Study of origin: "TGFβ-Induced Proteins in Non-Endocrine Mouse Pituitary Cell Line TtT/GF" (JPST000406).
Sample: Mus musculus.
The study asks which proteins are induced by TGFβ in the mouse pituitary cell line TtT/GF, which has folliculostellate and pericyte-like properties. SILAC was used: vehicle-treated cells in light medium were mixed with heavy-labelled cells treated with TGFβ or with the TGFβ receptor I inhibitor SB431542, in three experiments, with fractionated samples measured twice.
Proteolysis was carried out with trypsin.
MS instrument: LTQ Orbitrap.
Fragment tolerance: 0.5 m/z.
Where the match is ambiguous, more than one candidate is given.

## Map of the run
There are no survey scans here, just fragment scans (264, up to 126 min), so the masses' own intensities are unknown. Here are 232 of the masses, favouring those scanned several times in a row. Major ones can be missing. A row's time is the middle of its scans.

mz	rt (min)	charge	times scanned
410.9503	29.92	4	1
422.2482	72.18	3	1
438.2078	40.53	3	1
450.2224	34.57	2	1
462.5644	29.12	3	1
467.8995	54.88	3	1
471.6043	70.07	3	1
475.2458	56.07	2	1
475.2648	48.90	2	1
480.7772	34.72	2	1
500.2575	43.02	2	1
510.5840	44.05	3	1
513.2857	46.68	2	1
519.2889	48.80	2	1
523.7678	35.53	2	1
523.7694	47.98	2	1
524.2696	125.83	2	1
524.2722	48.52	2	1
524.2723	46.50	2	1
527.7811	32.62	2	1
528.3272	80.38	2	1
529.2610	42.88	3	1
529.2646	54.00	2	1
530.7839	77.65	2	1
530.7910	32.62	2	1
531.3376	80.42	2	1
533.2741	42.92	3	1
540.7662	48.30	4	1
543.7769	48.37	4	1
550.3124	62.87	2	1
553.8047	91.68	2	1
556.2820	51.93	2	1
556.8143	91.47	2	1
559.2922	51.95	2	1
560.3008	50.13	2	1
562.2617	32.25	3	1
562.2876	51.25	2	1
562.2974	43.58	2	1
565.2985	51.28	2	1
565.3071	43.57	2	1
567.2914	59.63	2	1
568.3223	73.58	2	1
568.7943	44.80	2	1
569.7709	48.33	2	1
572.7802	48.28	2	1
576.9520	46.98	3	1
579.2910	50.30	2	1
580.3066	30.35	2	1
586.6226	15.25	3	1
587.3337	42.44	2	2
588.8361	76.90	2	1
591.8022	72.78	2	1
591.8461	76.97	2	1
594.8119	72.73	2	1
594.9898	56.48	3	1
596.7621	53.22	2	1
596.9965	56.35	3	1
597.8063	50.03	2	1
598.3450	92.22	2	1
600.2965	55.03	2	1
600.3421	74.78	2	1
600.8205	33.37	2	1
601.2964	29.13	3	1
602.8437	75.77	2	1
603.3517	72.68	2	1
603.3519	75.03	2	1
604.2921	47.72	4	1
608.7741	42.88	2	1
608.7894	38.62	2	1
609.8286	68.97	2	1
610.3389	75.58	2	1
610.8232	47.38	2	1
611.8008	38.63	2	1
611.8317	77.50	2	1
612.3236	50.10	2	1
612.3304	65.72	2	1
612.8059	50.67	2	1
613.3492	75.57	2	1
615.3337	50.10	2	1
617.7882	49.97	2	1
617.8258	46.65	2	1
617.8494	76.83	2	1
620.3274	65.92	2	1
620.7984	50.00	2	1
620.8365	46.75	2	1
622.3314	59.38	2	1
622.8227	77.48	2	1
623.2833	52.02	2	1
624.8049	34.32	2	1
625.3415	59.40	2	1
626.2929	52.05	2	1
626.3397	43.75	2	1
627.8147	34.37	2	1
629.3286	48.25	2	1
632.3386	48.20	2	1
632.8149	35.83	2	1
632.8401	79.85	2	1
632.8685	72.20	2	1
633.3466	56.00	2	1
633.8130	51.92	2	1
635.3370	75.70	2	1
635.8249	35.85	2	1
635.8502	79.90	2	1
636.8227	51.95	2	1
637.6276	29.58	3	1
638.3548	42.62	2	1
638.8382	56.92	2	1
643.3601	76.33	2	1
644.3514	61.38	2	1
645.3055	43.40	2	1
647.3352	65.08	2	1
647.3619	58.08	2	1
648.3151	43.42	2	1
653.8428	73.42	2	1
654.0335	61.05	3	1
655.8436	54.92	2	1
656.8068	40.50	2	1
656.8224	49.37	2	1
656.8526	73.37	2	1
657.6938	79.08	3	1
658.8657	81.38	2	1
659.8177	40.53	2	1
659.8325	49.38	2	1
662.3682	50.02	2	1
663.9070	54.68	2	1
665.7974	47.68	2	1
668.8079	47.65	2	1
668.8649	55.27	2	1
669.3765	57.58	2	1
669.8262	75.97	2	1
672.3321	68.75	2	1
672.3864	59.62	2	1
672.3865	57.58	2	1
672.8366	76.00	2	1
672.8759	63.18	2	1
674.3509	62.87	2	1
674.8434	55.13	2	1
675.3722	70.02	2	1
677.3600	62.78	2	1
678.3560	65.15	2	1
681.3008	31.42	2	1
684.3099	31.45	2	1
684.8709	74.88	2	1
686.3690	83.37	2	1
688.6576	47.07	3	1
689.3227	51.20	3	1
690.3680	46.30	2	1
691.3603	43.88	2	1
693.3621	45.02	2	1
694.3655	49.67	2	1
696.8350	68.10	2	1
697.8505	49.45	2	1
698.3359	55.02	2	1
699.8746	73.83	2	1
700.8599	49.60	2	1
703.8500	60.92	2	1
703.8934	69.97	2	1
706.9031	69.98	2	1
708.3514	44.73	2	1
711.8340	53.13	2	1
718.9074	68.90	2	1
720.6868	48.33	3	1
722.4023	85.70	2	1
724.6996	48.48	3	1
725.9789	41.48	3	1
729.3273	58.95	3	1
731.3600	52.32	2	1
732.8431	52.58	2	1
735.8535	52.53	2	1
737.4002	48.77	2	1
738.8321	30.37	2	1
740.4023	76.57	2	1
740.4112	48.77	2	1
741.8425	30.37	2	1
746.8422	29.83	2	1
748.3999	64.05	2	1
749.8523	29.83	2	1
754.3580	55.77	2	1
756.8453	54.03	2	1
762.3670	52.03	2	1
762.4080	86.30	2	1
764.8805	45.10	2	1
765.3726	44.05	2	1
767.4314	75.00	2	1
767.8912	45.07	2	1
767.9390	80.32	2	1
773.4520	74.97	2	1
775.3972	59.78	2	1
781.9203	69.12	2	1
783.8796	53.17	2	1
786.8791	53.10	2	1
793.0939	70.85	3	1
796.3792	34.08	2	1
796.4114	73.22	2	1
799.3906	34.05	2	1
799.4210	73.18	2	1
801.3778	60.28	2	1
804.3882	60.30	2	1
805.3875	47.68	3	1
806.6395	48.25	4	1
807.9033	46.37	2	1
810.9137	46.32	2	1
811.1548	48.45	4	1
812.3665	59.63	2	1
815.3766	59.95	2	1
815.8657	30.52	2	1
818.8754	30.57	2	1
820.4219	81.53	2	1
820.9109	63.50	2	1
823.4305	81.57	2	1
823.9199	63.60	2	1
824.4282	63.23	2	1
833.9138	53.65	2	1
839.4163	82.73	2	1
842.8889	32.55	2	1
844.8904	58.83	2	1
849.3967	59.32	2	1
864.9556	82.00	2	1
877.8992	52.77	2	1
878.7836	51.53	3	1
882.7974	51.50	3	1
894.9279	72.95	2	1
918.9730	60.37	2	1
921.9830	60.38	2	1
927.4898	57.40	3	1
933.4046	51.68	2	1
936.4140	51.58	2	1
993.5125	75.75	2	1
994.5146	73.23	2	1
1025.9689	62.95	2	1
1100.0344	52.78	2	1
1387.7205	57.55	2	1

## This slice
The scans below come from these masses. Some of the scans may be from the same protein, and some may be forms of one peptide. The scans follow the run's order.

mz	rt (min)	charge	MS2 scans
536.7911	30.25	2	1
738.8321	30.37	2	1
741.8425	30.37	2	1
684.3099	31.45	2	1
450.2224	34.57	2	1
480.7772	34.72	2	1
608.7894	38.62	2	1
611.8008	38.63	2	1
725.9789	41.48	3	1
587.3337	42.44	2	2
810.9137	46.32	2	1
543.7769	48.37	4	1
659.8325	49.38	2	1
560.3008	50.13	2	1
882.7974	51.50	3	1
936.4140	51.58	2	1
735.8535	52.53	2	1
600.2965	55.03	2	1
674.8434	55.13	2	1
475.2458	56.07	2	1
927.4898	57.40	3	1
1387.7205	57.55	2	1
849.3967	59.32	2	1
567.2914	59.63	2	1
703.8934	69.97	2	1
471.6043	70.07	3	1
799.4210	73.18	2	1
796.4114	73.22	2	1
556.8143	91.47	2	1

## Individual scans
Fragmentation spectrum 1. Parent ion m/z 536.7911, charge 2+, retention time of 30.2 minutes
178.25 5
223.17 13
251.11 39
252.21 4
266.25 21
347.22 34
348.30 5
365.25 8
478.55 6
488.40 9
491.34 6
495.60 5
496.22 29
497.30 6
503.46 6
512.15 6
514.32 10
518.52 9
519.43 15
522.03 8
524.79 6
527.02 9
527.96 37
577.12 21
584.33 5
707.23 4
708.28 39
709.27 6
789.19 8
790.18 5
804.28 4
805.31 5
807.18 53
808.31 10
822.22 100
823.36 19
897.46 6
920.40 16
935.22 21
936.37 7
Putative peptide: HLNPDTELK(+6.02)
Reliability: very high
Identified fragments:
223.17	a2
251.11	b2
266.25	y2
347.22	b3-H2O
365.25	b3
496.22	y4
497.30	y4+i
527.96	parent-H2O^2
577.12	b5
708.28	y6
709.27	y6+i
789.19	b7-H2O
804.28	y7-H2O
805.31	y7-NH3
807.18	b7
808.31	b7+i
822.22	y7
823.36	y7+i
920.40	b8
935.22	y8
936.37	y8+i

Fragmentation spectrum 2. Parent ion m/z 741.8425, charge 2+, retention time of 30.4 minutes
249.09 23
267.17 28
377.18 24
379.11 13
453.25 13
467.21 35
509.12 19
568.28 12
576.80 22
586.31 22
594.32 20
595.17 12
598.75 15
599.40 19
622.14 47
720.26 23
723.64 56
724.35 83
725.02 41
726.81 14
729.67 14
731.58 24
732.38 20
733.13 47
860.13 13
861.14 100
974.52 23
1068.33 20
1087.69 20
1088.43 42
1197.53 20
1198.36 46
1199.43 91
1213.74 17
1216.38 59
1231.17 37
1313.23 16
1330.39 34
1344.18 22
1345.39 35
Putative peptide: HEQNIDC(+57.02)GGGYVK(+6.02)
Reliability: very high
Identified fragments:
249.09	b2-H2O
267.17	b2
377.18	b3-H2O
509.12	b4
586.31	y6
594.32	a5
622.14	b5
720.26	b6-NH3
733.13	parent-H2O^2
861.14	y8
974.52	y9
1068.33	b10
1088.43	y10
1216.38	y11
1231.17	b11
1313.23	b12-NH3
1330.39	b12
1345.39	y12

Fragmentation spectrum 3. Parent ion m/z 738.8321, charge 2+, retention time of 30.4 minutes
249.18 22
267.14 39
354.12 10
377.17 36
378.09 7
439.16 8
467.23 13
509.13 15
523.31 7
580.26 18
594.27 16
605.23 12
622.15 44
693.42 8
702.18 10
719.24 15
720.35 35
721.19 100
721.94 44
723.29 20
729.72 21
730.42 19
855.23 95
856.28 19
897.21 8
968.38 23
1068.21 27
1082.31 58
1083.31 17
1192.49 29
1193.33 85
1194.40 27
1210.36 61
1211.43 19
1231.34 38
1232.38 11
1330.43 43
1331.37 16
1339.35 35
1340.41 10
Relative to scan 2, the neutral mass is about 6.02 Da lighter. The peaks in common include that scan's b2, b4, b5, b10, b11 and b12. Shifted by that mass: scan 2's y6 to 580.26, y8 to 855.23, y9 to 968.38, y10 to 1082.31, y11 to 1210.36.
Putative peptide: HEQNIDC(+57.02)GGGYVK
Reliability: very high
Identified fragments:
267.14	b2
377.17	b3-H2O
509.13	b4
523.31	y5
580.26	y6
594.27	a5
605.23	b5-NH3
622.15	b5
719.24	b6-H2O
723.29	y7-NH3
729.72	parent-H2O^2
855.23	y8
856.28	y8+i
897.21	b7
968.38	y9
1068.21	b10
1082.31	y10
1083.31	y10+i
1192.49	y11-H2O
1210.36	y11
1211.43	y11+i
1231.34	b11
1232.38	b11+i
1330.43	b12
1331.37	b12+i
1339.35	y12
1340.41	y12+i

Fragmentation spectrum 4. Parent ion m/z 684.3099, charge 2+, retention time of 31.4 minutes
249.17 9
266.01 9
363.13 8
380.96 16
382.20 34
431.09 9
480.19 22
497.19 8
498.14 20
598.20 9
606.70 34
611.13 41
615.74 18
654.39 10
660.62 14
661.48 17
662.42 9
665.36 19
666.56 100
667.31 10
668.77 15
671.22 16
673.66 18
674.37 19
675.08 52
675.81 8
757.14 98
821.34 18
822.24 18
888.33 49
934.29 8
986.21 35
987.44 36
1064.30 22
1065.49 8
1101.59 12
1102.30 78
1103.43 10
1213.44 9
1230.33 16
Putative peptide: HQDVMPYDSNR(+6.02)
Reliability: very high
Identified fragments:
249.17	b2-NH3
266.01	b2
363.13	b3-H2O
380.96	b3
382.20	y3
480.19	b4
497.19	y4
611.13	b5
615.74	y10^2
675.08	parent-H2O^2
757.14	y6
888.33	y7
986.21	b8
987.44	y8
1102.30	y9
1103.43	y9+i
1213.44	y10-NH3
1230.33	y10

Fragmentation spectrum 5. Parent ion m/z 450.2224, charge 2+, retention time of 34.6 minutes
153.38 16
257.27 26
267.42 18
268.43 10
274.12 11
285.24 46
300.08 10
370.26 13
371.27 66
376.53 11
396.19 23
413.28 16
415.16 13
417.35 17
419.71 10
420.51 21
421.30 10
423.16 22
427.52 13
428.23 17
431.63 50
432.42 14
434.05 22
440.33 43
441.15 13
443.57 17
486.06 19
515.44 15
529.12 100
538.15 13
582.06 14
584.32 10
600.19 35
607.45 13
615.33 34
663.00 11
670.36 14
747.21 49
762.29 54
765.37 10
Putative peptide: HFEDAFK(+6.02)
Reliability: very high
Identified fragments:
257.27	a2
285.24	b2
300.08	y2
371.27	y3
396.19	b3-H2O
486.06	y4
529.12	b4
582.06	b5-H2O
600.19	b5
615.33	y5
747.21	b6
762.29	y6

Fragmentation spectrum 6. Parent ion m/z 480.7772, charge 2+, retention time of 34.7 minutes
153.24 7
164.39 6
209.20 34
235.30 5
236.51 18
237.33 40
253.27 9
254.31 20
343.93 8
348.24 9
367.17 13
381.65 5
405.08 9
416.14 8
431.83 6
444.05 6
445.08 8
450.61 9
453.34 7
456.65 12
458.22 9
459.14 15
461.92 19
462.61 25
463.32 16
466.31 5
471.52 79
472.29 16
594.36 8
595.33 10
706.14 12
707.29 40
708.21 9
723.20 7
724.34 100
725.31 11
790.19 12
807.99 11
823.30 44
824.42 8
Putative peptide: HVEDLLTK(+6.02)
Reliability: very high
Identified fragments:
153.24	y1
209.20	a2
237.33	b2
254.31	y2
348.24	b3-H2O
367.17	y3
463.32	y4-NH3 or b4-H2O
471.52	parent-H2O^2
594.36	b5
595.33	y5
707.29	b6
708.21	b6+i
724.34	y6
725.31	y6+i
790.19	b7-H2O
823.30	y7
824.42	y7+i

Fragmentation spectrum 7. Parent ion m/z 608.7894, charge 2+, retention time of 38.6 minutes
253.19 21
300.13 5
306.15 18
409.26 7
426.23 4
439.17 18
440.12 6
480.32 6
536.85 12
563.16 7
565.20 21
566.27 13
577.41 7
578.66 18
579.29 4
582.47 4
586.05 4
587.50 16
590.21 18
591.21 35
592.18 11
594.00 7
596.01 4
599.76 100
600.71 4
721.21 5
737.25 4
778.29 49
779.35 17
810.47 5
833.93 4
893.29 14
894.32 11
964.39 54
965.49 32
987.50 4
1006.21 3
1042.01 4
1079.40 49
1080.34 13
Putative peptide: HDADGLQASFR
Reliability: very high
Identified fragments:
253.19	b2
306.15	b3-H2O
409.26	y3
439.17	b4
440.12	b4+i
480.32	y4
590.21	y5-H2O
591.21	b6-H2O or y5-NH3
599.76	parent-H2O^2
721.21	y6
737.25	b7
778.29	y7
779.35	y7+i
893.29	y8
894.32	y8+i
964.39	y9
965.49	y9+i
1079.40	y10
1080.34	y10+i

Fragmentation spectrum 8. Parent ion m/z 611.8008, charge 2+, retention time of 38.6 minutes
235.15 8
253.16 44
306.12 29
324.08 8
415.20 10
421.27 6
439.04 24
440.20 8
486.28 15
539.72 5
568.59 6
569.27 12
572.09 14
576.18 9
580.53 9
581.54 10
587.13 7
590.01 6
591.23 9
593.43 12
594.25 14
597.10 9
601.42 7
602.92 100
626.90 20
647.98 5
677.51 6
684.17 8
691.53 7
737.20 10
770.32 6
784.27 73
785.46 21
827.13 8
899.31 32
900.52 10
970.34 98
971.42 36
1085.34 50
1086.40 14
Compared with scan 7, the neutral mass is about 6.02 Da heavier. Recurring here: that scan's b2, b4 and b7. Shifted by that mass: that scan's y3 to 415.20, y4 to 486.28, y7 to 784.27, y8 to 899.31, y9 to 970.34.
Putative peptide: HDADGLQASFR(+6.02)
Reliability: very high
Identified fragments:
235.15	b2-H2O
253.16	b2
306.12	b3-H2O
324.08	b3
415.20	y3
421.27	b4-H2O
439.04	b4
440.20	b4+i
486.28	y4
591.23	b6-H2O
602.92	parent-H2O^2
737.20	b7
784.27	y7
785.46	y7+i
899.31	y8
970.34	y9
971.42	y9+i
1085.34	y10
1086.40	y10+i

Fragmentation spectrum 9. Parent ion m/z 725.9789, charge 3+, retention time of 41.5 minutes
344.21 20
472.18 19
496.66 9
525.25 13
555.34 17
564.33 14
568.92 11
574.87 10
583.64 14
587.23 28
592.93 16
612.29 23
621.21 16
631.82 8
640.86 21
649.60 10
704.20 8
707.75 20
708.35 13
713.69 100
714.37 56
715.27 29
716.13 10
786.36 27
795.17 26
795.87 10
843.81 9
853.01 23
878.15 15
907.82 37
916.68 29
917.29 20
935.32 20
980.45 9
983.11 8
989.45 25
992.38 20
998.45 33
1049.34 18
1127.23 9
Putative peptide: HQGGWTDGGSGSGGGYQDGAYR(+6.02)
Reliability: very high
Identified fragments:
344.21	y2
472.18	y4
496.66	y9^2
525.25	y10^2
555.34	b12-H2O^2
564.33	b12^2
568.92	y11^2
583.64	b13-H2O^2
587.23	y5
592.93	b13^2
612.29	b14-H2O^2
621.21	b14^2
631.82	y13-H2O^2
640.86	y13^2 or b15-H2O^2
649.60	b15^2
715.27	y6
716.13	y6+i
786.36	b17-H2O^2
795.17	b17^2
843.81	b18-H2O^2
853.01	b18^2
907.82	b20-H2O^2
916.68	b20^2
935.32	y8
989.45	b21-H2O^2
992.38	y9
998.45	b21^2
1049.34	y10
1127.23	b12

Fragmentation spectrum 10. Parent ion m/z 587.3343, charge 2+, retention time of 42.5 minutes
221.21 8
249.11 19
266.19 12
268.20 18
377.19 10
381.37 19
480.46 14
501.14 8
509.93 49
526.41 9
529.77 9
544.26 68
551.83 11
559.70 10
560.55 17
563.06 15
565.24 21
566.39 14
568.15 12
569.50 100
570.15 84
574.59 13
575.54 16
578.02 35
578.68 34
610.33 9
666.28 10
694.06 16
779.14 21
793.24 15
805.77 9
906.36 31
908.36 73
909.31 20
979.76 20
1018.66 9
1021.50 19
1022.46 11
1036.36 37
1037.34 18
Putative peptide: HQESVLVLDK(+6.02)
Reliability: very high
Identified fragments:
249.11	b2-NH3
266.19	b2
268.20	y2
377.19	b3-H2O
563.06	b5-H2O
578.02	parent-H2O^2
694.06	b6
779.14	y7
793.24	b7
906.36	b8
908.36	y8
909.31	y8+i
1021.50	b9
1022.46	b9+i
1036.36	y9
1037.34	y9+i

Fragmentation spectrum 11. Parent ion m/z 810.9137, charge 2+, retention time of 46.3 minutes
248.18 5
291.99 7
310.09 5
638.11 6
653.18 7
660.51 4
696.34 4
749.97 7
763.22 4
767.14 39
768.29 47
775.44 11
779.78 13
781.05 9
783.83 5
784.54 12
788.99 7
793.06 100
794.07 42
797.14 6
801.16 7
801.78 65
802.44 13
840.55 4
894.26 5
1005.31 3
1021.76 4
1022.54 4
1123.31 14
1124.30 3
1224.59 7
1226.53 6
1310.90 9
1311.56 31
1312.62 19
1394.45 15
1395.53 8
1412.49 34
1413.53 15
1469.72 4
Putative peptide: AHTSTTQLQEELEK(+6.02)
Reliability: very high
Identified fragments:
291.99	b3-H2O
310.09	b3
653.18	y5
763.22	y6-H2O
775.44	y13^2
781.05	y6
801.78	parent-H2O^2
894.26	y7
1005.31	y8-NH3
1123.31	y9
1124.30	y9+i
1224.59	y10
1226.53	b11
1311.56	y11
1312.62	y11+i
1394.45	y12-H2O
1395.53	y12-H2O+i
1412.49	y12
1413.53	y12+i

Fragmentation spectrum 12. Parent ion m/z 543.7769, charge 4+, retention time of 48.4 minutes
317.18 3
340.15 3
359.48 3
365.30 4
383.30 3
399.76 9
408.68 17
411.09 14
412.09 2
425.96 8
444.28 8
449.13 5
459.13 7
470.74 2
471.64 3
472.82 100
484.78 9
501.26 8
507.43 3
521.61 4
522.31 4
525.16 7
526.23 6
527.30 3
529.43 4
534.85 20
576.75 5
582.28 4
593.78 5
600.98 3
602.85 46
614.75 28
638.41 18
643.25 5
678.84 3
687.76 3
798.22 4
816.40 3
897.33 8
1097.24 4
Putative peptide: IK(+6.02)EEYEVAEMGAPHGSASVR(+6.02)
Reliability: high
Identified fragments:
399.76	b6^2
408.68	y8^2
444.28	y9^2
449.13	b7^2
472.82	y10^2
484.78	b8^2
525.16	y5
582.28	y6
602.85	y12^2
614.75	b10^2
638.41	y13^2
643.25	b11^2
687.76	y14^2
816.40	y8
897.33	b7

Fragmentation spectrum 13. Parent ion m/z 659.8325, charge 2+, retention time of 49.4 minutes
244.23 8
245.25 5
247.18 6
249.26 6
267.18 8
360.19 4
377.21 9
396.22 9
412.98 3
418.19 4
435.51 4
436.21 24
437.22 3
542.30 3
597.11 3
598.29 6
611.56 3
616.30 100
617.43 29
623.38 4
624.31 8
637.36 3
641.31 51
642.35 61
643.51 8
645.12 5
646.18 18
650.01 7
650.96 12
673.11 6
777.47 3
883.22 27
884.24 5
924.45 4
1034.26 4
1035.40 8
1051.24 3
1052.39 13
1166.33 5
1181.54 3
Putative peptide: HEQFMPIPADK(+6.02)
Reliability: very high
Identified fragments:
418.19	y4-H2O
436.21	y4
437.22	y4+i
542.30	b4
645.12	a5
646.18	y6
650.96	parent-H2O^2
673.11	b5
777.47	y7
883.22	b7
884.24	b7+i
924.45	y8
1035.40	y9-NH3
1051.24	b9
1052.39	y9
1166.33	b10
1181.54	y10

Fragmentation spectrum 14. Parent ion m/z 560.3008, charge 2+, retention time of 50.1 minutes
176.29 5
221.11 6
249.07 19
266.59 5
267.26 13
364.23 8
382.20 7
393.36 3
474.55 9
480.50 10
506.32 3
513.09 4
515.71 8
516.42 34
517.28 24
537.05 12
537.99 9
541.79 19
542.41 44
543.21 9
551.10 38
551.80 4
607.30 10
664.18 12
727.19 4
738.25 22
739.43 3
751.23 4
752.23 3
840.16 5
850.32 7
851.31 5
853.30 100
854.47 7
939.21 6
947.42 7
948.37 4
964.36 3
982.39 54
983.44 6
Putative peptide: HEDMTLLVR(+6.02)
Reliability: very high
Identified fragments:
249.07	b2-H2O
267.26	b2
382.20	b3
393.36	y3
506.32	y4
513.09	b4
551.10	parent-H2O^2
607.30	y5
727.19	b6
738.25	y6
739.43	y6+i
840.16	b7
853.30	y7
854.47	y7+i
939.21	b8
964.36	y8-H2O
982.39	y8
983.44	y8+i

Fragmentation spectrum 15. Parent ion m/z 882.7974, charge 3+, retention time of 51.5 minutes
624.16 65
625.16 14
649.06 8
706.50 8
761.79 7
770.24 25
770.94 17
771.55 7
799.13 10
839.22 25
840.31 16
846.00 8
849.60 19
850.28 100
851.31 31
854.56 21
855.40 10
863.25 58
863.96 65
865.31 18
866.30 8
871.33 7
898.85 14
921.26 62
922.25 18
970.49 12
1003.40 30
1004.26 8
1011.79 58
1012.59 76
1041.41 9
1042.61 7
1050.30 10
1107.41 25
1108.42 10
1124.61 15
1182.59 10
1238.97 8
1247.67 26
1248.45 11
Putative peptide: VLR(+6.02)PQVTAVAQQNQGEAPEPQDMK(+6.02)
Reliability: very high
Identified fragments:
624.16	y5
625.16	y5+i
706.50	b13^2
770.24	b14^2
799.13	b15^2
839.22	y15^2
850.28	y7
851.31	y7+i
863.96	b16^2
871.33	b8
898.85	b17^2
921.26	y8
922.25	y8+i
970.49	b9
1003.40	b19-NH3^2 or b19-H2O^2
1011.79	b19^2
1041.41	b10
1042.61	b10+i
1050.30	y9
1107.41	y10
1108.42	y10+i
1124.61	b21^2
1182.59	b22^2
1247.67	b23^2

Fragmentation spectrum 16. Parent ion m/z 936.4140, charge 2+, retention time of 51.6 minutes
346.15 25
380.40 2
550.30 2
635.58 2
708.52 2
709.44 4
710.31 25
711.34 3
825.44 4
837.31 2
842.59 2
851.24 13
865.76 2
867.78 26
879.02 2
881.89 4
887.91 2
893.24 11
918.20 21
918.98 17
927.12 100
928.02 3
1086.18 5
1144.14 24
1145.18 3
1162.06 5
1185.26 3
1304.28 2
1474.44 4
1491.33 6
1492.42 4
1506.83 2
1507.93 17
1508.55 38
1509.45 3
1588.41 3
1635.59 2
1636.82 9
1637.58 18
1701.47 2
Putative peptide: HPEC(+57.02)YVC(+57.02)TDC(+57.02)GINLK(+6.02)
Reliability: very high
Identified fragments:
346.15	b3-H2O
550.30	y5
710.31	y6
711.34	y6+i
825.44	y7
851.24	b14-H2O^2
867.78	y14^2
918.20	a7
927.12	parent-H2O^2
1144.14	b9-H2O
1145.18	b9-H2O+i
1185.26	y10
1304.28	b10-H2O
1474.44	b12-H2O
1491.33	y12-NH3
1508.55	y12
1509.45	y12+i
1588.41	b13-H2O
1637.58	y13
1701.47	b14-H2O

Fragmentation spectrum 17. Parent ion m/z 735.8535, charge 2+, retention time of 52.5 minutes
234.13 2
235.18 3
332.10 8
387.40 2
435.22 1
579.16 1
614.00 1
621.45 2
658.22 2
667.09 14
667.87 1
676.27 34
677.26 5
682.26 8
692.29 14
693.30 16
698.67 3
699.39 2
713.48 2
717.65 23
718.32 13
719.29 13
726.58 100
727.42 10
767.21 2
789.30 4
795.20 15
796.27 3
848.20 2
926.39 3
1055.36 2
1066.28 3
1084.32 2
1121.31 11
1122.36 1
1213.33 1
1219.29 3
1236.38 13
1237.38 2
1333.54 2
Putative peptide: HPDSSVNFAEFSK(+6.02)
Reliability: low
Identified fragments:
235.18	b2
332.10	b3-H2O
658.22	y12-H2O^2
667.09	y12^2
726.58	parent-H2O^2
848.20	y7
1066.28	b10-H2O
1084.32	b10
1121.31	y10
1122.36	y10+i
1213.33	b11-H2O
1219.29	y11-NH3
1236.38	y11
1237.38	y11+i
1333.54	y12

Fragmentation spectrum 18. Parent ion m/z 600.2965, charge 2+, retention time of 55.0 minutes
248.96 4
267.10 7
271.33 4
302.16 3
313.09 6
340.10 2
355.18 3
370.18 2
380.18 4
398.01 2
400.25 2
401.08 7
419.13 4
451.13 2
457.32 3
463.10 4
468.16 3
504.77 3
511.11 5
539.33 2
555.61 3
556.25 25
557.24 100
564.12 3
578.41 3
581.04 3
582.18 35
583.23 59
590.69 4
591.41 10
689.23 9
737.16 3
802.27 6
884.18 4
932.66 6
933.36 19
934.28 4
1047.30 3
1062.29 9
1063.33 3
Putative peptide: HEMLPEFYK(+6.02)
Reliability: very high
Identified fragments:
248.96	b2-H2O
267.10	b2
398.01	b3
463.10	y3
511.11	b4
591.41	parent-H2O^2
689.23	y5
737.16	b6
802.27	y6
884.18	b7
933.36	y7
934.28	y7+i
1047.30	b8
1062.29	y8
1063.33	y8+i

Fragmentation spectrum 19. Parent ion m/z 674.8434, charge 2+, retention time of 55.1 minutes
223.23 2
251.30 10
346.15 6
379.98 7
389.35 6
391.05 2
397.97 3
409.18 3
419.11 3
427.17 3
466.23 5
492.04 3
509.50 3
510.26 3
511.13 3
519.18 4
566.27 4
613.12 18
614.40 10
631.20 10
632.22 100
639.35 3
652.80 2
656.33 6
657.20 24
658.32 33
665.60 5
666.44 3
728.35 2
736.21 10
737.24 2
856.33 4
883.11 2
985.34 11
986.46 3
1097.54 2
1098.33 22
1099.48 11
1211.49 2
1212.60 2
Putative peptide: HLIEQDFPGMR(+6.02)
Reliability: very high
Identified fragments:
251.30	b2
346.15	b3-H2O
466.23	y4
519.18	b9^2
613.12	y5
736.21	b6
737.24	b6+i
856.33	y7
985.34	y8
986.46	y8+i
1098.33	y9
1099.48	y9+i

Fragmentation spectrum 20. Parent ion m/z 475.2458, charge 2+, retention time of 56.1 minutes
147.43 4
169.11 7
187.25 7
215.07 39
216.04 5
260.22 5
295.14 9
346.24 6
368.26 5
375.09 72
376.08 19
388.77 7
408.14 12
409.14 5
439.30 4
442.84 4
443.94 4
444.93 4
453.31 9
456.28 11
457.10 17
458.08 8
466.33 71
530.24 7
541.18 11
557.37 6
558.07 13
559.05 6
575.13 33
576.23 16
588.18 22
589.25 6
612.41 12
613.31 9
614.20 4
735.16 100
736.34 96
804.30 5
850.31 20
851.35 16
Putative peptide: VDFNVPMK
Reliability: moderate
Identified fragments:
215.07	b2
295.14	y5^2
368.26	y6^2
375.09	y3
376.08	y3+i
457.10	y4-NH3
466.33	parent-H2O^2
558.07	b5-NH3
559.05	b5-NH3+i
575.13	b5
576.23	b5+i
588.18	y5
589.25	y5+i
735.16	y6
850.31	y7

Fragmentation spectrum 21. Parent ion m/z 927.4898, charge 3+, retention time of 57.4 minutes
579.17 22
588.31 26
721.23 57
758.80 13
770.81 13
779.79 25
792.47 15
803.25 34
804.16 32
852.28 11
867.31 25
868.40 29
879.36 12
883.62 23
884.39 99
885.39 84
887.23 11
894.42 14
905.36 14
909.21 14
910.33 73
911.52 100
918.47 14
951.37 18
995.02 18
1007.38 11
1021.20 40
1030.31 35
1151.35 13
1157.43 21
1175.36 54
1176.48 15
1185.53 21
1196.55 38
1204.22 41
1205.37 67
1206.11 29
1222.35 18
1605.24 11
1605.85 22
Putative peptide: LASVPAGGAVAVSAAPGSAAPAAGSAPAAAEEK(+6.02)
Reliability: high
Identified fragments:
588.31	y13^2
721.23	y7
758.80	b19-H2O^2
770.81	y18-H2O^2
779.79	y18^2
792.47	y8
803.25	b20^2
852.28	b21^2
879.36	y9
887.23	b22^2
894.42	b11 or y21^2
951.37	b24^2
995.02	b25^2
1007.38	y11
1030.31	b26^2
1151.35	b14
1157.43	y13-H2O or y28^2
1175.36	y13
1176.48	y13+i
1185.53	b30^2
1205.37	y29^2
1222.35	b15
1605.85	b20

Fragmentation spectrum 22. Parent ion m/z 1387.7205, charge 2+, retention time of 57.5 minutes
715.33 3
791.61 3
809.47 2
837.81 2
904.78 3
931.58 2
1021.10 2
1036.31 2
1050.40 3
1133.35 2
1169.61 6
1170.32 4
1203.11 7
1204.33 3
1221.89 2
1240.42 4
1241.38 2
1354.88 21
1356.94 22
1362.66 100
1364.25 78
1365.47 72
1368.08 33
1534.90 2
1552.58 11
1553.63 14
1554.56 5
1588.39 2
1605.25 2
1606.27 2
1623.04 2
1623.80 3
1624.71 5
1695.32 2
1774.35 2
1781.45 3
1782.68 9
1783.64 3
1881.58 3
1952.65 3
Putative peptide: LASVPAGGAVAVSAAPGSAAPAAGSAPAAAEEK
Reliability: high
Identified fragments:
715.33	y7
1169.61	y13
1240.42	y14
1241.38	y14+i
1552.58	y18
1623.80	y19

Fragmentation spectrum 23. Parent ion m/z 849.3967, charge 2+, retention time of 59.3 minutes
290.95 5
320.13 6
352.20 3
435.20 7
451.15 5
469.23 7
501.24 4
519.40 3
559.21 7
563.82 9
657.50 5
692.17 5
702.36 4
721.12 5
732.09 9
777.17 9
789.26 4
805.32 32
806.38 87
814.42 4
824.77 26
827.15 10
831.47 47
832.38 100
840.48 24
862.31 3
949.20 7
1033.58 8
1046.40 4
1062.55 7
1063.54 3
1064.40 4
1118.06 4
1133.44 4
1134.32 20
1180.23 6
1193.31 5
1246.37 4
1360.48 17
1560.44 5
Putative peptide: HAELIANSFMDQC(+57.02)R(+6.02)
Reliability: very high
Identified fragments:
320.13	b3-H2O
469.23	y3
732.09	b7-NH3
840.48	parent-H2O^2
862.31	y6
949.20	y7
1046.40	y8-NH3
1134.32	y9
1360.48	y11
1560.44	y13

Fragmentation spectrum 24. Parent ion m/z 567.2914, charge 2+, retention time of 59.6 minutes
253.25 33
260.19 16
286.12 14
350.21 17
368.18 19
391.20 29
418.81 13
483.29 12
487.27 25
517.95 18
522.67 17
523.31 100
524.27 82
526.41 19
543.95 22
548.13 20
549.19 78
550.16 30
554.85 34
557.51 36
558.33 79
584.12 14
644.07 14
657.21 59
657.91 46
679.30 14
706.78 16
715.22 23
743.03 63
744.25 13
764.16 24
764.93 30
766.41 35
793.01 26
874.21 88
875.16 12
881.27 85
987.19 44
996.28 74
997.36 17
Putative peptide: HDDYLVMLK
Reliability: moderate
Identified fragments:
260.19	y2
368.18	b3
391.20	y3
558.33	parent-H2O^2
644.07	b5
715.22	a6
743.03	b6
766.41	y6
874.21	b7
875.16	b7+i
881.27	y7
987.19	b8
996.28	y8
997.36	y8+i

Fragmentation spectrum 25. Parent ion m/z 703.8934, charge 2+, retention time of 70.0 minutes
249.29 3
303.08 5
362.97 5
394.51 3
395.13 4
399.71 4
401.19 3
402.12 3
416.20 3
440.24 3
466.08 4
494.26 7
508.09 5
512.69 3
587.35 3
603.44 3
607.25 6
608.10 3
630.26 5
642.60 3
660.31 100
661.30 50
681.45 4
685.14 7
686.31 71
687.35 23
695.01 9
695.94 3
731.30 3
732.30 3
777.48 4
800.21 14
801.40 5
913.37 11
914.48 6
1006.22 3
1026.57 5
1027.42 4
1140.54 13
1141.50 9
Putative peptide: HENIIGINDIIR
Reliability: very high
Identified fragments:
362.97	b3-H2O
401.19	y3
466.08	a4
494.26	b4
607.25	b5
608.10	b5+i
630.26	y5
695.01	parent-H2O^2
777.48	b7
800.21	y7
801.40	y7+i
913.37	y8
914.48	y8+i
1006.22	b9
1026.57	y9
1027.42	y9+i
1140.54	y10
1141.50	y10+i

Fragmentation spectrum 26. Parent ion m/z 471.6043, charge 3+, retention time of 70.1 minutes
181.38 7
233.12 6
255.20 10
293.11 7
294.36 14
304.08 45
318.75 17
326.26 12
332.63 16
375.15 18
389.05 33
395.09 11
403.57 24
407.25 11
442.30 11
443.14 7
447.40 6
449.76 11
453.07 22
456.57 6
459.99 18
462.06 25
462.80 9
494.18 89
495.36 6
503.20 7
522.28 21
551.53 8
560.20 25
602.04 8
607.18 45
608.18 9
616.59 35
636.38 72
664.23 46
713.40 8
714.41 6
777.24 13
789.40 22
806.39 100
Relative to scan 25, the neutral mass is about 6.02 Da heavier. Shared peaks include scan 25's b4, b5 and b7. Shifted by that mass: that scan's y3 to 407.25, y5 to 636.38, y7 to 806.39.
Putative peptide: HENIIGINDIIR(+6.02)
Reliability: very high
Identified fragments:
294.36	y2
304.08	b5^2
318.75	y5^2
332.63	b6^2
375.15	y6^2
389.05	b7^2
403.57	y7^2
407.25	y3
494.18	b4
495.36	b4+i
522.28	y4
560.20	b10^2
607.18	b5
608.18	b5+i
616.59	b11^2
636.38	y5
664.23	b6
777.24	b7
789.40	y7-NH3
806.39	y7

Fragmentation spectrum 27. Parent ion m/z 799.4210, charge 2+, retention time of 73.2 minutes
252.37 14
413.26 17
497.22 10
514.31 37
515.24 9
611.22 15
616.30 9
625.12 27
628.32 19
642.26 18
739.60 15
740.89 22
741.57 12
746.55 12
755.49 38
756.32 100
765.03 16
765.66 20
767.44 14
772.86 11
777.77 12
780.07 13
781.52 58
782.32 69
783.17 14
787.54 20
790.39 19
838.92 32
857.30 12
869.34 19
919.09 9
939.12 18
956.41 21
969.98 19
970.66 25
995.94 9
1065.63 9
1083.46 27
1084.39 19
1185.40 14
Putative peptide: DNTALLTQVQTTMR(+6.02)
Reliability: very high
Identified fragments:
413.26	y3
497.22	b5-H2O or y4-NH3
514.31	y4
611.22	b6-NH3
628.32	b6
642.26	y5
790.39	parent-H2O^2
857.30	b8
869.34	y7
956.41	b9
970.66	y8
1083.46	y9
1185.40	b11

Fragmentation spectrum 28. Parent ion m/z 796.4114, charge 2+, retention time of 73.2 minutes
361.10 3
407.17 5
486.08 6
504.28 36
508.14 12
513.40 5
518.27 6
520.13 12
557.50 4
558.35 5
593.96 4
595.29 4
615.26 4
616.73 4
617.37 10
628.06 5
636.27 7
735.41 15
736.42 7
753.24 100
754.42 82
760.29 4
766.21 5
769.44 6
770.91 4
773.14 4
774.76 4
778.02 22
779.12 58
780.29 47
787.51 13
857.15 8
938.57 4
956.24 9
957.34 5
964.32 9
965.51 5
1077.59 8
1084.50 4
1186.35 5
Relative to scan 27, this peptide measures about 6.02 Da lighter. The peaks in common include that scan's b6, b8 and b9. Moved by the same mass: that scan's y3 to 407.17, y4 to 508.14, y5 to 636.27, y8 to 964.32, y9 to 1077.59.
Putative peptide: DNTALLTQVQTTMR
Reliability: high
Identified fragments:
407.17	y3
508.14	y4
628.06	b6
636.27	y5
735.41	y6
736.42	y6+i
787.51	parent-H2O^2
857.15	b8
938.57	b9-H2O
956.24	b9
957.34	b9+i
964.32	y8
965.51	y8+i
1077.59	y9
1084.50	b10

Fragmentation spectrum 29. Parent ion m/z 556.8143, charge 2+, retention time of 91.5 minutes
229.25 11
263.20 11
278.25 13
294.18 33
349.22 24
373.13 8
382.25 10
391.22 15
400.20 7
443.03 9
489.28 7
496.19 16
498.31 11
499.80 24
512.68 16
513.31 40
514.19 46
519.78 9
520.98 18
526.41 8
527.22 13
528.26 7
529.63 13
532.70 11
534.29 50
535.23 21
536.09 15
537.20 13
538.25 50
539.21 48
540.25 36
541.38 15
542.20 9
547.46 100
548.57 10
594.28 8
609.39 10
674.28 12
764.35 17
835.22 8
Putative peptide: DFLQLFAPR(+6.02)
Reliability: high
Identified fragments:
263.20	b2
278.25	y2
349.22	y3
496.19	y4
547.46	parent-H2O^2
609.39	y5
764.35	b6

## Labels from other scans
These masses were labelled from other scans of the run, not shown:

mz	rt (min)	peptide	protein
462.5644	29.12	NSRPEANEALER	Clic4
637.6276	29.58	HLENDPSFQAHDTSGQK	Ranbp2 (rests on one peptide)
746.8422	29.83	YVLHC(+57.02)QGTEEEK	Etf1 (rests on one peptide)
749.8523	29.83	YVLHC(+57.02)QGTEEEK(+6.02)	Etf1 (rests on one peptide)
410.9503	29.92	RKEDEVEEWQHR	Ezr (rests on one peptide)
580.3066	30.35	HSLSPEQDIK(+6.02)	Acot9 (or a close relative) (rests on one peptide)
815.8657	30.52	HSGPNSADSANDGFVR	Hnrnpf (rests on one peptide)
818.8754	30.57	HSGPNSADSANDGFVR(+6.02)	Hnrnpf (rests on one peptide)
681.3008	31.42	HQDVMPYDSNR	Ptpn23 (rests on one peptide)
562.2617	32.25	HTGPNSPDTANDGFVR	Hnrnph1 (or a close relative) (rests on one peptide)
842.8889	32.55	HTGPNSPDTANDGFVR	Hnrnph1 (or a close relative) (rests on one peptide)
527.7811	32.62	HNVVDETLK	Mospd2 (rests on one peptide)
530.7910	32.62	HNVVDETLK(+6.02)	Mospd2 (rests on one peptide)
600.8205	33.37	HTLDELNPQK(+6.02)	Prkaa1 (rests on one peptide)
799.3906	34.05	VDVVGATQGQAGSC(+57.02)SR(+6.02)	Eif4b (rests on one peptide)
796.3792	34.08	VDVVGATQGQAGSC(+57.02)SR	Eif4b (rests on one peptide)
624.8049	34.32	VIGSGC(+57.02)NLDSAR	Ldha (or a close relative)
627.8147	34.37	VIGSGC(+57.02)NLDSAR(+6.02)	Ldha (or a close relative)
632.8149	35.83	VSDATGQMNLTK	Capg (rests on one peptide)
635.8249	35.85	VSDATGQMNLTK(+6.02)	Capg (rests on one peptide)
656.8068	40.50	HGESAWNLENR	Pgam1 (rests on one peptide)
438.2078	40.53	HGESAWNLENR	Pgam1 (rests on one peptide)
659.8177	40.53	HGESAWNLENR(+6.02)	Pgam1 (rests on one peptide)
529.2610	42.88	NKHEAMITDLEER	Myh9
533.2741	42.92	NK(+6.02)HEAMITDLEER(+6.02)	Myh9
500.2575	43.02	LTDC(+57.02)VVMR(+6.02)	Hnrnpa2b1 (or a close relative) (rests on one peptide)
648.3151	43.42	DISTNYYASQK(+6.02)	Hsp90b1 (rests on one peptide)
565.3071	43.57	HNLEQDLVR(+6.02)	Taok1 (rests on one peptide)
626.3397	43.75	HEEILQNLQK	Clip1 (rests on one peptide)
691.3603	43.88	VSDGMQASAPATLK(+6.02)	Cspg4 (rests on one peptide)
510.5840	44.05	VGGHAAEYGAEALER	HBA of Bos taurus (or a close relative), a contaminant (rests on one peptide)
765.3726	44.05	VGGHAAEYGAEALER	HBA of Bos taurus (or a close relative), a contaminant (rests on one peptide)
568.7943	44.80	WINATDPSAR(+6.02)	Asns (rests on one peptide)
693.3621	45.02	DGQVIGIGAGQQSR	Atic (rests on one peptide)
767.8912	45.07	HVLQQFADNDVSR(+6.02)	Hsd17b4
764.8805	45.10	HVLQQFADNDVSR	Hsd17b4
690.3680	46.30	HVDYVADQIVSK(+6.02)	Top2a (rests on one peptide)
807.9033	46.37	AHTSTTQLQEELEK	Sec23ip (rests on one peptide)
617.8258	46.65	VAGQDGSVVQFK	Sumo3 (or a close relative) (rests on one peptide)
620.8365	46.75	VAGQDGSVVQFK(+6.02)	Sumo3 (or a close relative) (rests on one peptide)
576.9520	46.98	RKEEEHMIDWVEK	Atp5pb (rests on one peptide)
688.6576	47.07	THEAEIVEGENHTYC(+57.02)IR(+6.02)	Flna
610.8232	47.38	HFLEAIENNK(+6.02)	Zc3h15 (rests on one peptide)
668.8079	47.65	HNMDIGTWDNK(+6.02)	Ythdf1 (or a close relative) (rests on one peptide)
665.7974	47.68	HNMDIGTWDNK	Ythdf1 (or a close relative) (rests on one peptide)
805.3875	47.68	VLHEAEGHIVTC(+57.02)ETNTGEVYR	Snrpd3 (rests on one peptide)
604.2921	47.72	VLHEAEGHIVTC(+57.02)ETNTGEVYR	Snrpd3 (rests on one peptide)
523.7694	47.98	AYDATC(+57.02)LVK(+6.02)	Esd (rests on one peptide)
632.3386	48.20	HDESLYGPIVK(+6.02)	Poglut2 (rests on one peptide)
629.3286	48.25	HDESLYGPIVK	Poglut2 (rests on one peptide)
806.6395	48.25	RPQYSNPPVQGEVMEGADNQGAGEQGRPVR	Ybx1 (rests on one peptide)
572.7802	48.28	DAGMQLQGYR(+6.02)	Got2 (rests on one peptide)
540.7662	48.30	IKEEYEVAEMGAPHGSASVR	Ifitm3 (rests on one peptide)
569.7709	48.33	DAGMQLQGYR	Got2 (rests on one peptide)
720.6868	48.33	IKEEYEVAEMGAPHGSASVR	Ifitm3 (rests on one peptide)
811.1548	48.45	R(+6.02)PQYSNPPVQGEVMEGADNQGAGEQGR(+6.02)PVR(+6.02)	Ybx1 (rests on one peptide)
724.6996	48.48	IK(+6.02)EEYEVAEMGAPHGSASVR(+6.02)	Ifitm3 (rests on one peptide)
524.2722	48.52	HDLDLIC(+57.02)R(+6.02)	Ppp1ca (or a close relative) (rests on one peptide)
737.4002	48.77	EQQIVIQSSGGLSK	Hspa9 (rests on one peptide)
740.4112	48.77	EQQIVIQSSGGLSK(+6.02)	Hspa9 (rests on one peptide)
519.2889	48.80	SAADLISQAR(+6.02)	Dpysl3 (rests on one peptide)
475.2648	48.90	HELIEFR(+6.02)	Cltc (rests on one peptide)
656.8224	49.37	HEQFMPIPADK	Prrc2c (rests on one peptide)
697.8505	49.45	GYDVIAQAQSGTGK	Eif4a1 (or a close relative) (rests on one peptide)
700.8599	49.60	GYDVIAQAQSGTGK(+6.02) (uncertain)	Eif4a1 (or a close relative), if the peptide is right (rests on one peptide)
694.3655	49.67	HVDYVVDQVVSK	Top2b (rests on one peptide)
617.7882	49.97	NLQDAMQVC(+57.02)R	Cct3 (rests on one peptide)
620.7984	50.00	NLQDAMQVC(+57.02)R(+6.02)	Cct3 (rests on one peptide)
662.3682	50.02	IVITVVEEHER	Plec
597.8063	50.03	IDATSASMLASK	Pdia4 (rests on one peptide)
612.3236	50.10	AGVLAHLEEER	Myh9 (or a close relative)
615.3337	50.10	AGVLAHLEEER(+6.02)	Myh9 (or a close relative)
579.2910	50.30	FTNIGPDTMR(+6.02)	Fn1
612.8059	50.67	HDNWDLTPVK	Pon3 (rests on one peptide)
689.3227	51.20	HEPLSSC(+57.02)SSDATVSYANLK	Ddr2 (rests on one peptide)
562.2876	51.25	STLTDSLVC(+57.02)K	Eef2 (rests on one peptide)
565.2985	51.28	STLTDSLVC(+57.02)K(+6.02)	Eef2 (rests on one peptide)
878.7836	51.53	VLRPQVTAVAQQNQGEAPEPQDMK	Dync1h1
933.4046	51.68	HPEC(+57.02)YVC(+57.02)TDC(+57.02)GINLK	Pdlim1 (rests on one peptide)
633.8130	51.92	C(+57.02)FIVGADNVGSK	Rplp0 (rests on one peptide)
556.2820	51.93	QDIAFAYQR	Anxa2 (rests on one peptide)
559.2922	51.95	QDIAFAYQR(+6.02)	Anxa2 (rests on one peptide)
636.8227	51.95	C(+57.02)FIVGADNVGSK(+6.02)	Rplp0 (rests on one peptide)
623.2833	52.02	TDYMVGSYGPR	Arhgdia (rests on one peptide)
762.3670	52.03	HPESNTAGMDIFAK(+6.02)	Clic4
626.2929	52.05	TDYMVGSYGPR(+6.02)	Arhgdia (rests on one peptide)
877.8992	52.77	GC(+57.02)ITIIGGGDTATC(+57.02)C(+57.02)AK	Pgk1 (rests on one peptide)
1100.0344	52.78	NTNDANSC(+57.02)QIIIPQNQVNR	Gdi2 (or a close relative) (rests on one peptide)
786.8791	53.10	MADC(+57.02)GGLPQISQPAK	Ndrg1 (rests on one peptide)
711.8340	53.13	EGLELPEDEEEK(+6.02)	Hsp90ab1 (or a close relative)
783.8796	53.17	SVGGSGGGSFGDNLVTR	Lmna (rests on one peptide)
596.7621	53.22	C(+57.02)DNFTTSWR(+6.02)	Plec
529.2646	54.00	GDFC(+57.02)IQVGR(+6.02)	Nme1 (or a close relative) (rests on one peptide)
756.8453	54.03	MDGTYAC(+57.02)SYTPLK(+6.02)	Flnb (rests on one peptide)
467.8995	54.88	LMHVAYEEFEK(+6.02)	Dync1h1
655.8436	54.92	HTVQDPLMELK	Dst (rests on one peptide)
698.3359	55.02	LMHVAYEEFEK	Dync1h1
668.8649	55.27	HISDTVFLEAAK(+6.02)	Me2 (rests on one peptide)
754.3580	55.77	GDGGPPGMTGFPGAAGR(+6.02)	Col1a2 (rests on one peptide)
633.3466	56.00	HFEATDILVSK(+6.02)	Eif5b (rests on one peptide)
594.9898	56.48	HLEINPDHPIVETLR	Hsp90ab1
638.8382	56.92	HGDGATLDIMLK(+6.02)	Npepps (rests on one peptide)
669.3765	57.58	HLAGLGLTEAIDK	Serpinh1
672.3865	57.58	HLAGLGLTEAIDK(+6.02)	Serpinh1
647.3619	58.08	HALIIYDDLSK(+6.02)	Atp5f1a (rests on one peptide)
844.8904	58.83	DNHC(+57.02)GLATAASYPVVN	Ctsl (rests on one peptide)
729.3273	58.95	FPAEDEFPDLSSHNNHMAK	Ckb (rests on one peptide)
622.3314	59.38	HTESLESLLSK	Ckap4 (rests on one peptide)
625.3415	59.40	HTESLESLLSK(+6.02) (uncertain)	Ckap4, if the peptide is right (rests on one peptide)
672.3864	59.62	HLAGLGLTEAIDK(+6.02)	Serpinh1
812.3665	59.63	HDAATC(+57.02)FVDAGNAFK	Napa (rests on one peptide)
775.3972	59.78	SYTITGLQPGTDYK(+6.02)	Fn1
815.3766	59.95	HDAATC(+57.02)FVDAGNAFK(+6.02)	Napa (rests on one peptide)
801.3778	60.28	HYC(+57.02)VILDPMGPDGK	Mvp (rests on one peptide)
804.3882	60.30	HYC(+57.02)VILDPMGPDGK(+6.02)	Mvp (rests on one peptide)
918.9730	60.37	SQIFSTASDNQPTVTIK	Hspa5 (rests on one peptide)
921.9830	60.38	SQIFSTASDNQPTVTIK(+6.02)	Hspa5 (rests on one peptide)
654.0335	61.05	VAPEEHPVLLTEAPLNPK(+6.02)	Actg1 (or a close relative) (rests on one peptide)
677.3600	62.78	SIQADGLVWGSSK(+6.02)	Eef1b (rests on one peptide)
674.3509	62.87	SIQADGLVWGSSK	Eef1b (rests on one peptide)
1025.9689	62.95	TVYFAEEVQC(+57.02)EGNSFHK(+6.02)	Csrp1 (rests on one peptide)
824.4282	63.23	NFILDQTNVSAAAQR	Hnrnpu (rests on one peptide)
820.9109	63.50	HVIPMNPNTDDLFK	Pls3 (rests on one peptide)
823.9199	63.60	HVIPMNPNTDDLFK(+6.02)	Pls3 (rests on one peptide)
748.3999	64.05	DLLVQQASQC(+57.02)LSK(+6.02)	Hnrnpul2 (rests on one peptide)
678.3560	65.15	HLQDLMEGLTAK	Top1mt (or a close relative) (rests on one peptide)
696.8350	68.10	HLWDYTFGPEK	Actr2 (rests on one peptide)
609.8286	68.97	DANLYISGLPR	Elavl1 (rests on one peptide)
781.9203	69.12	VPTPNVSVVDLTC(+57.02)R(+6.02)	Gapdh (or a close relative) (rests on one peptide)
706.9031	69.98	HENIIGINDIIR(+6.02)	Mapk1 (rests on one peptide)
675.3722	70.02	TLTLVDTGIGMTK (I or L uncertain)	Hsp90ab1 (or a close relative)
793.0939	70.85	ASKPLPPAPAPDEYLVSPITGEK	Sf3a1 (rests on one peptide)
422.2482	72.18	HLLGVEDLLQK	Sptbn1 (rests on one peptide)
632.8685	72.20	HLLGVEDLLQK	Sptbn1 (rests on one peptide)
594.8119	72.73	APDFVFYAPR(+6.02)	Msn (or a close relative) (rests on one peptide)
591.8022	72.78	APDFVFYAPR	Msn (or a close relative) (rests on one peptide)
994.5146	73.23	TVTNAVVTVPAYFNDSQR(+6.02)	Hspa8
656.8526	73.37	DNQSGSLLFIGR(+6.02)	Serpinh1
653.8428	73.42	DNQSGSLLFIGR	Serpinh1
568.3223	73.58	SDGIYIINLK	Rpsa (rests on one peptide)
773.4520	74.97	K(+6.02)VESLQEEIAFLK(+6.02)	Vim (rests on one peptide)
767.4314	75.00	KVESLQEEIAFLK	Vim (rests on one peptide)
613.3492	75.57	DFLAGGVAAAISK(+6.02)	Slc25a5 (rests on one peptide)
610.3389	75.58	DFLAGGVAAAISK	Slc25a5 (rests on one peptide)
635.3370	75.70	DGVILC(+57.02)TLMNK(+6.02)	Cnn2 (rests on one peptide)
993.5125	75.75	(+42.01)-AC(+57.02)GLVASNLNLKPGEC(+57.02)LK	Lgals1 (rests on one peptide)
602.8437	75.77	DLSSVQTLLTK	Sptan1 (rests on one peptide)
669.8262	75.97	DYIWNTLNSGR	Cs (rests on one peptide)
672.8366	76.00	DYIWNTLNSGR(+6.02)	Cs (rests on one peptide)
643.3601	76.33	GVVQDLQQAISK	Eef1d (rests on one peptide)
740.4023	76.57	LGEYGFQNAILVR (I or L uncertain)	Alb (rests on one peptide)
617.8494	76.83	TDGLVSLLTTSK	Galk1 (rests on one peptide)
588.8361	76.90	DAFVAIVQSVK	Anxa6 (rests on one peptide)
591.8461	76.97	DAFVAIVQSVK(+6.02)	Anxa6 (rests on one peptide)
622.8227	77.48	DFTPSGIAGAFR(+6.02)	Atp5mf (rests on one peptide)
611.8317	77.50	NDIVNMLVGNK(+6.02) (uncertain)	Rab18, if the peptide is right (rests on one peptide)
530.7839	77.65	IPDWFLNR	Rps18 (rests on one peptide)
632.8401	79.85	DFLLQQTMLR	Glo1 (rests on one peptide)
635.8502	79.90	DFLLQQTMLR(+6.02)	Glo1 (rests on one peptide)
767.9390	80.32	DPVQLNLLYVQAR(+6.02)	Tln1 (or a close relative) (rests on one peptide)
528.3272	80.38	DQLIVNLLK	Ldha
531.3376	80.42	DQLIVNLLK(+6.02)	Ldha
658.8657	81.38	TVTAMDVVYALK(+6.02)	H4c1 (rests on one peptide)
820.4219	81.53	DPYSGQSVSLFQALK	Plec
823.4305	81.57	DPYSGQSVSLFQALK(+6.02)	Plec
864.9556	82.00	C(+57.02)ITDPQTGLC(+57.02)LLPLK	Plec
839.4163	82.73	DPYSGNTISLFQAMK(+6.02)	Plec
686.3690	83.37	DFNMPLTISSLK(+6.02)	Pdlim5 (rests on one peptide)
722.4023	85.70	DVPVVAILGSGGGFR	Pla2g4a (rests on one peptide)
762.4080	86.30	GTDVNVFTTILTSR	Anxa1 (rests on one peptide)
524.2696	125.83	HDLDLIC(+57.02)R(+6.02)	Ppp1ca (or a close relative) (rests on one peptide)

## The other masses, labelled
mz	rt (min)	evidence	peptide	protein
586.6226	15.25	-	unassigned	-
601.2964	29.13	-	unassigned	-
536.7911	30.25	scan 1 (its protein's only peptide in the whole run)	HLNPDTELK(+6.02)	Tcf25 (rests on one peptide)
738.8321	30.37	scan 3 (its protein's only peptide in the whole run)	HEQNIDC(+57.02)GGGYVK	Calr (rests on one peptide)
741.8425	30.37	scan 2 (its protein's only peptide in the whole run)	HEQNIDC(+57.02)GGGYVK(+6.02)	Calr (rests on one peptide)
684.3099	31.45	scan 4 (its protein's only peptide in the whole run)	HQDVMPYDSNR(+6.02)	Ptpn23 (rests on one peptide)
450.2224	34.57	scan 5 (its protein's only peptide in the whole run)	HFEDAFK(+6.02)	Nvl (rests on one peptide)
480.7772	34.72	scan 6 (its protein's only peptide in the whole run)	HVEDLLTK(+6.02)	Tpr (rests on one peptide)
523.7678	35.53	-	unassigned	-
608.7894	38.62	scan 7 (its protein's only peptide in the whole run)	HDADGLQASFR	Rnaseh2c (rests on one peptide)
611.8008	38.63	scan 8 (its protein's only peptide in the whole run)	HDADGLQASFR(+6.02)	Rnaseh2c (rests on one peptide)
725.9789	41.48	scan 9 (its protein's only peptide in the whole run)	HQGGWTDGGSGSGGGYQDGAYR(+6.02)	Fam98a (rests on one peptide)
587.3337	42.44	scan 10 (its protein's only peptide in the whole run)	HQESVLVLDK(+6.02)	Ext2 (rests on one peptide)
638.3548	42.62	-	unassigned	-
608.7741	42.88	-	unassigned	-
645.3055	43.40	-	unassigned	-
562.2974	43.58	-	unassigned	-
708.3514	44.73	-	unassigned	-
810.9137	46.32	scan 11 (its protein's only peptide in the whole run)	AHTSTTQLQEELEK(+6.02)	Sec23ip (rests on one peptide)
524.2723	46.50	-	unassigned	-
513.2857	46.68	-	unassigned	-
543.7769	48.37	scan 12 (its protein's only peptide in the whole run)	IK(+6.02)EEYEVAEMGAPHGSASVR(+6.02)	Ifitm3 (rests on one peptide)
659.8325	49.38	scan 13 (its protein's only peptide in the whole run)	HEQFMPIPADK(+6.02)	Prrc2c (rests on one peptide)
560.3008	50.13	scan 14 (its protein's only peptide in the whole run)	HEDMTLLVR(+6.02)	Tab1 (rests on one peptide)
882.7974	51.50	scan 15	VLR(+6.02)PQVTAVAQQNQGEAPEPQDMK(+6.02)	Dync1h1
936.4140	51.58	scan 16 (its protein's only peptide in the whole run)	HPEC(+57.02)YVC(+57.02)TDC(+57.02)GINLK(+6.02)	Pdlim1 (rests on one peptide)
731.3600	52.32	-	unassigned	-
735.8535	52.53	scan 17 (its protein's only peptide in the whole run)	HPDSSVNFAEFSK(+6.02) (uncertain)	Hmgb2, if the peptide is right (rests on one peptide)
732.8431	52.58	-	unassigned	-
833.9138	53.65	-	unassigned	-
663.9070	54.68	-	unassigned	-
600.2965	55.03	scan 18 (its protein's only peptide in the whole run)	HEMLPEFYK(+6.02)	Cand1 (rests on one peptide)
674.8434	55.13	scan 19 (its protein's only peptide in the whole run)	HLIEQDFPGMR(+6.02)	Ehd1 (rests on one peptide)
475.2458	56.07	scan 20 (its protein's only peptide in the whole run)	VDFNVPMK (uncertain)	Pgk1 (or a close relative), if the peptide is right (rests on one peptide)
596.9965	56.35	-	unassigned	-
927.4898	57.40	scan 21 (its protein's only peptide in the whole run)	LASVPAGGAVAVSAAPGSAAPAAGSAPAAAEEK(+6.02)	Rplp2 (rests on one peptide)
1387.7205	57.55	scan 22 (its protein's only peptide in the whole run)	LASVPAGGAVAVSAAPGSAAPAAGSAPAAAEEK	Rplp2 (rests on one peptide)
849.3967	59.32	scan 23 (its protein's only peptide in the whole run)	HAELIANSFMDQC(+57.02)R(+6.02)	Atxn10 (rests on one peptide)
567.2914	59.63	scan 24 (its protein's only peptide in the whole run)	HDDYLVMLK (uncertain)	RTRAF, if the peptide is right (rests on one peptide)
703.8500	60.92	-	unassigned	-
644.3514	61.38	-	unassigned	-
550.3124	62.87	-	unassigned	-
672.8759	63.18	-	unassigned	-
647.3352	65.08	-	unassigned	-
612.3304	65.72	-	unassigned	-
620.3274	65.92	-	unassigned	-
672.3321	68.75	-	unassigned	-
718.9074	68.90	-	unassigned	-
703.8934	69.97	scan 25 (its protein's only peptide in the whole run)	HENIIGINDIIR	Mapk1 (rests on one peptide)
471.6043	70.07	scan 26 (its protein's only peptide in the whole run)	HENIIGINDIIR(+6.02)	Mapk1 (rests on one peptide)
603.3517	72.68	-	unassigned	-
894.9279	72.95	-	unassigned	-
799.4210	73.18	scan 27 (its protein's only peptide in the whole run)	DNTALLTQVQTTMR(+6.02)	Dctn2 (rests on one peptide)
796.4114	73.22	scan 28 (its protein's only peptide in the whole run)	DNTALLTQVQTTMR	Dctn2 (rests on one peptide)
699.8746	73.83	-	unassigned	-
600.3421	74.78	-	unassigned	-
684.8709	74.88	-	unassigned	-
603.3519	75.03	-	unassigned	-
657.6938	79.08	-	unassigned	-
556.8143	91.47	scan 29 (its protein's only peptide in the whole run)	DFLQLFAPR(+6.02)	Tgfb1i1 (rests on one peptide)
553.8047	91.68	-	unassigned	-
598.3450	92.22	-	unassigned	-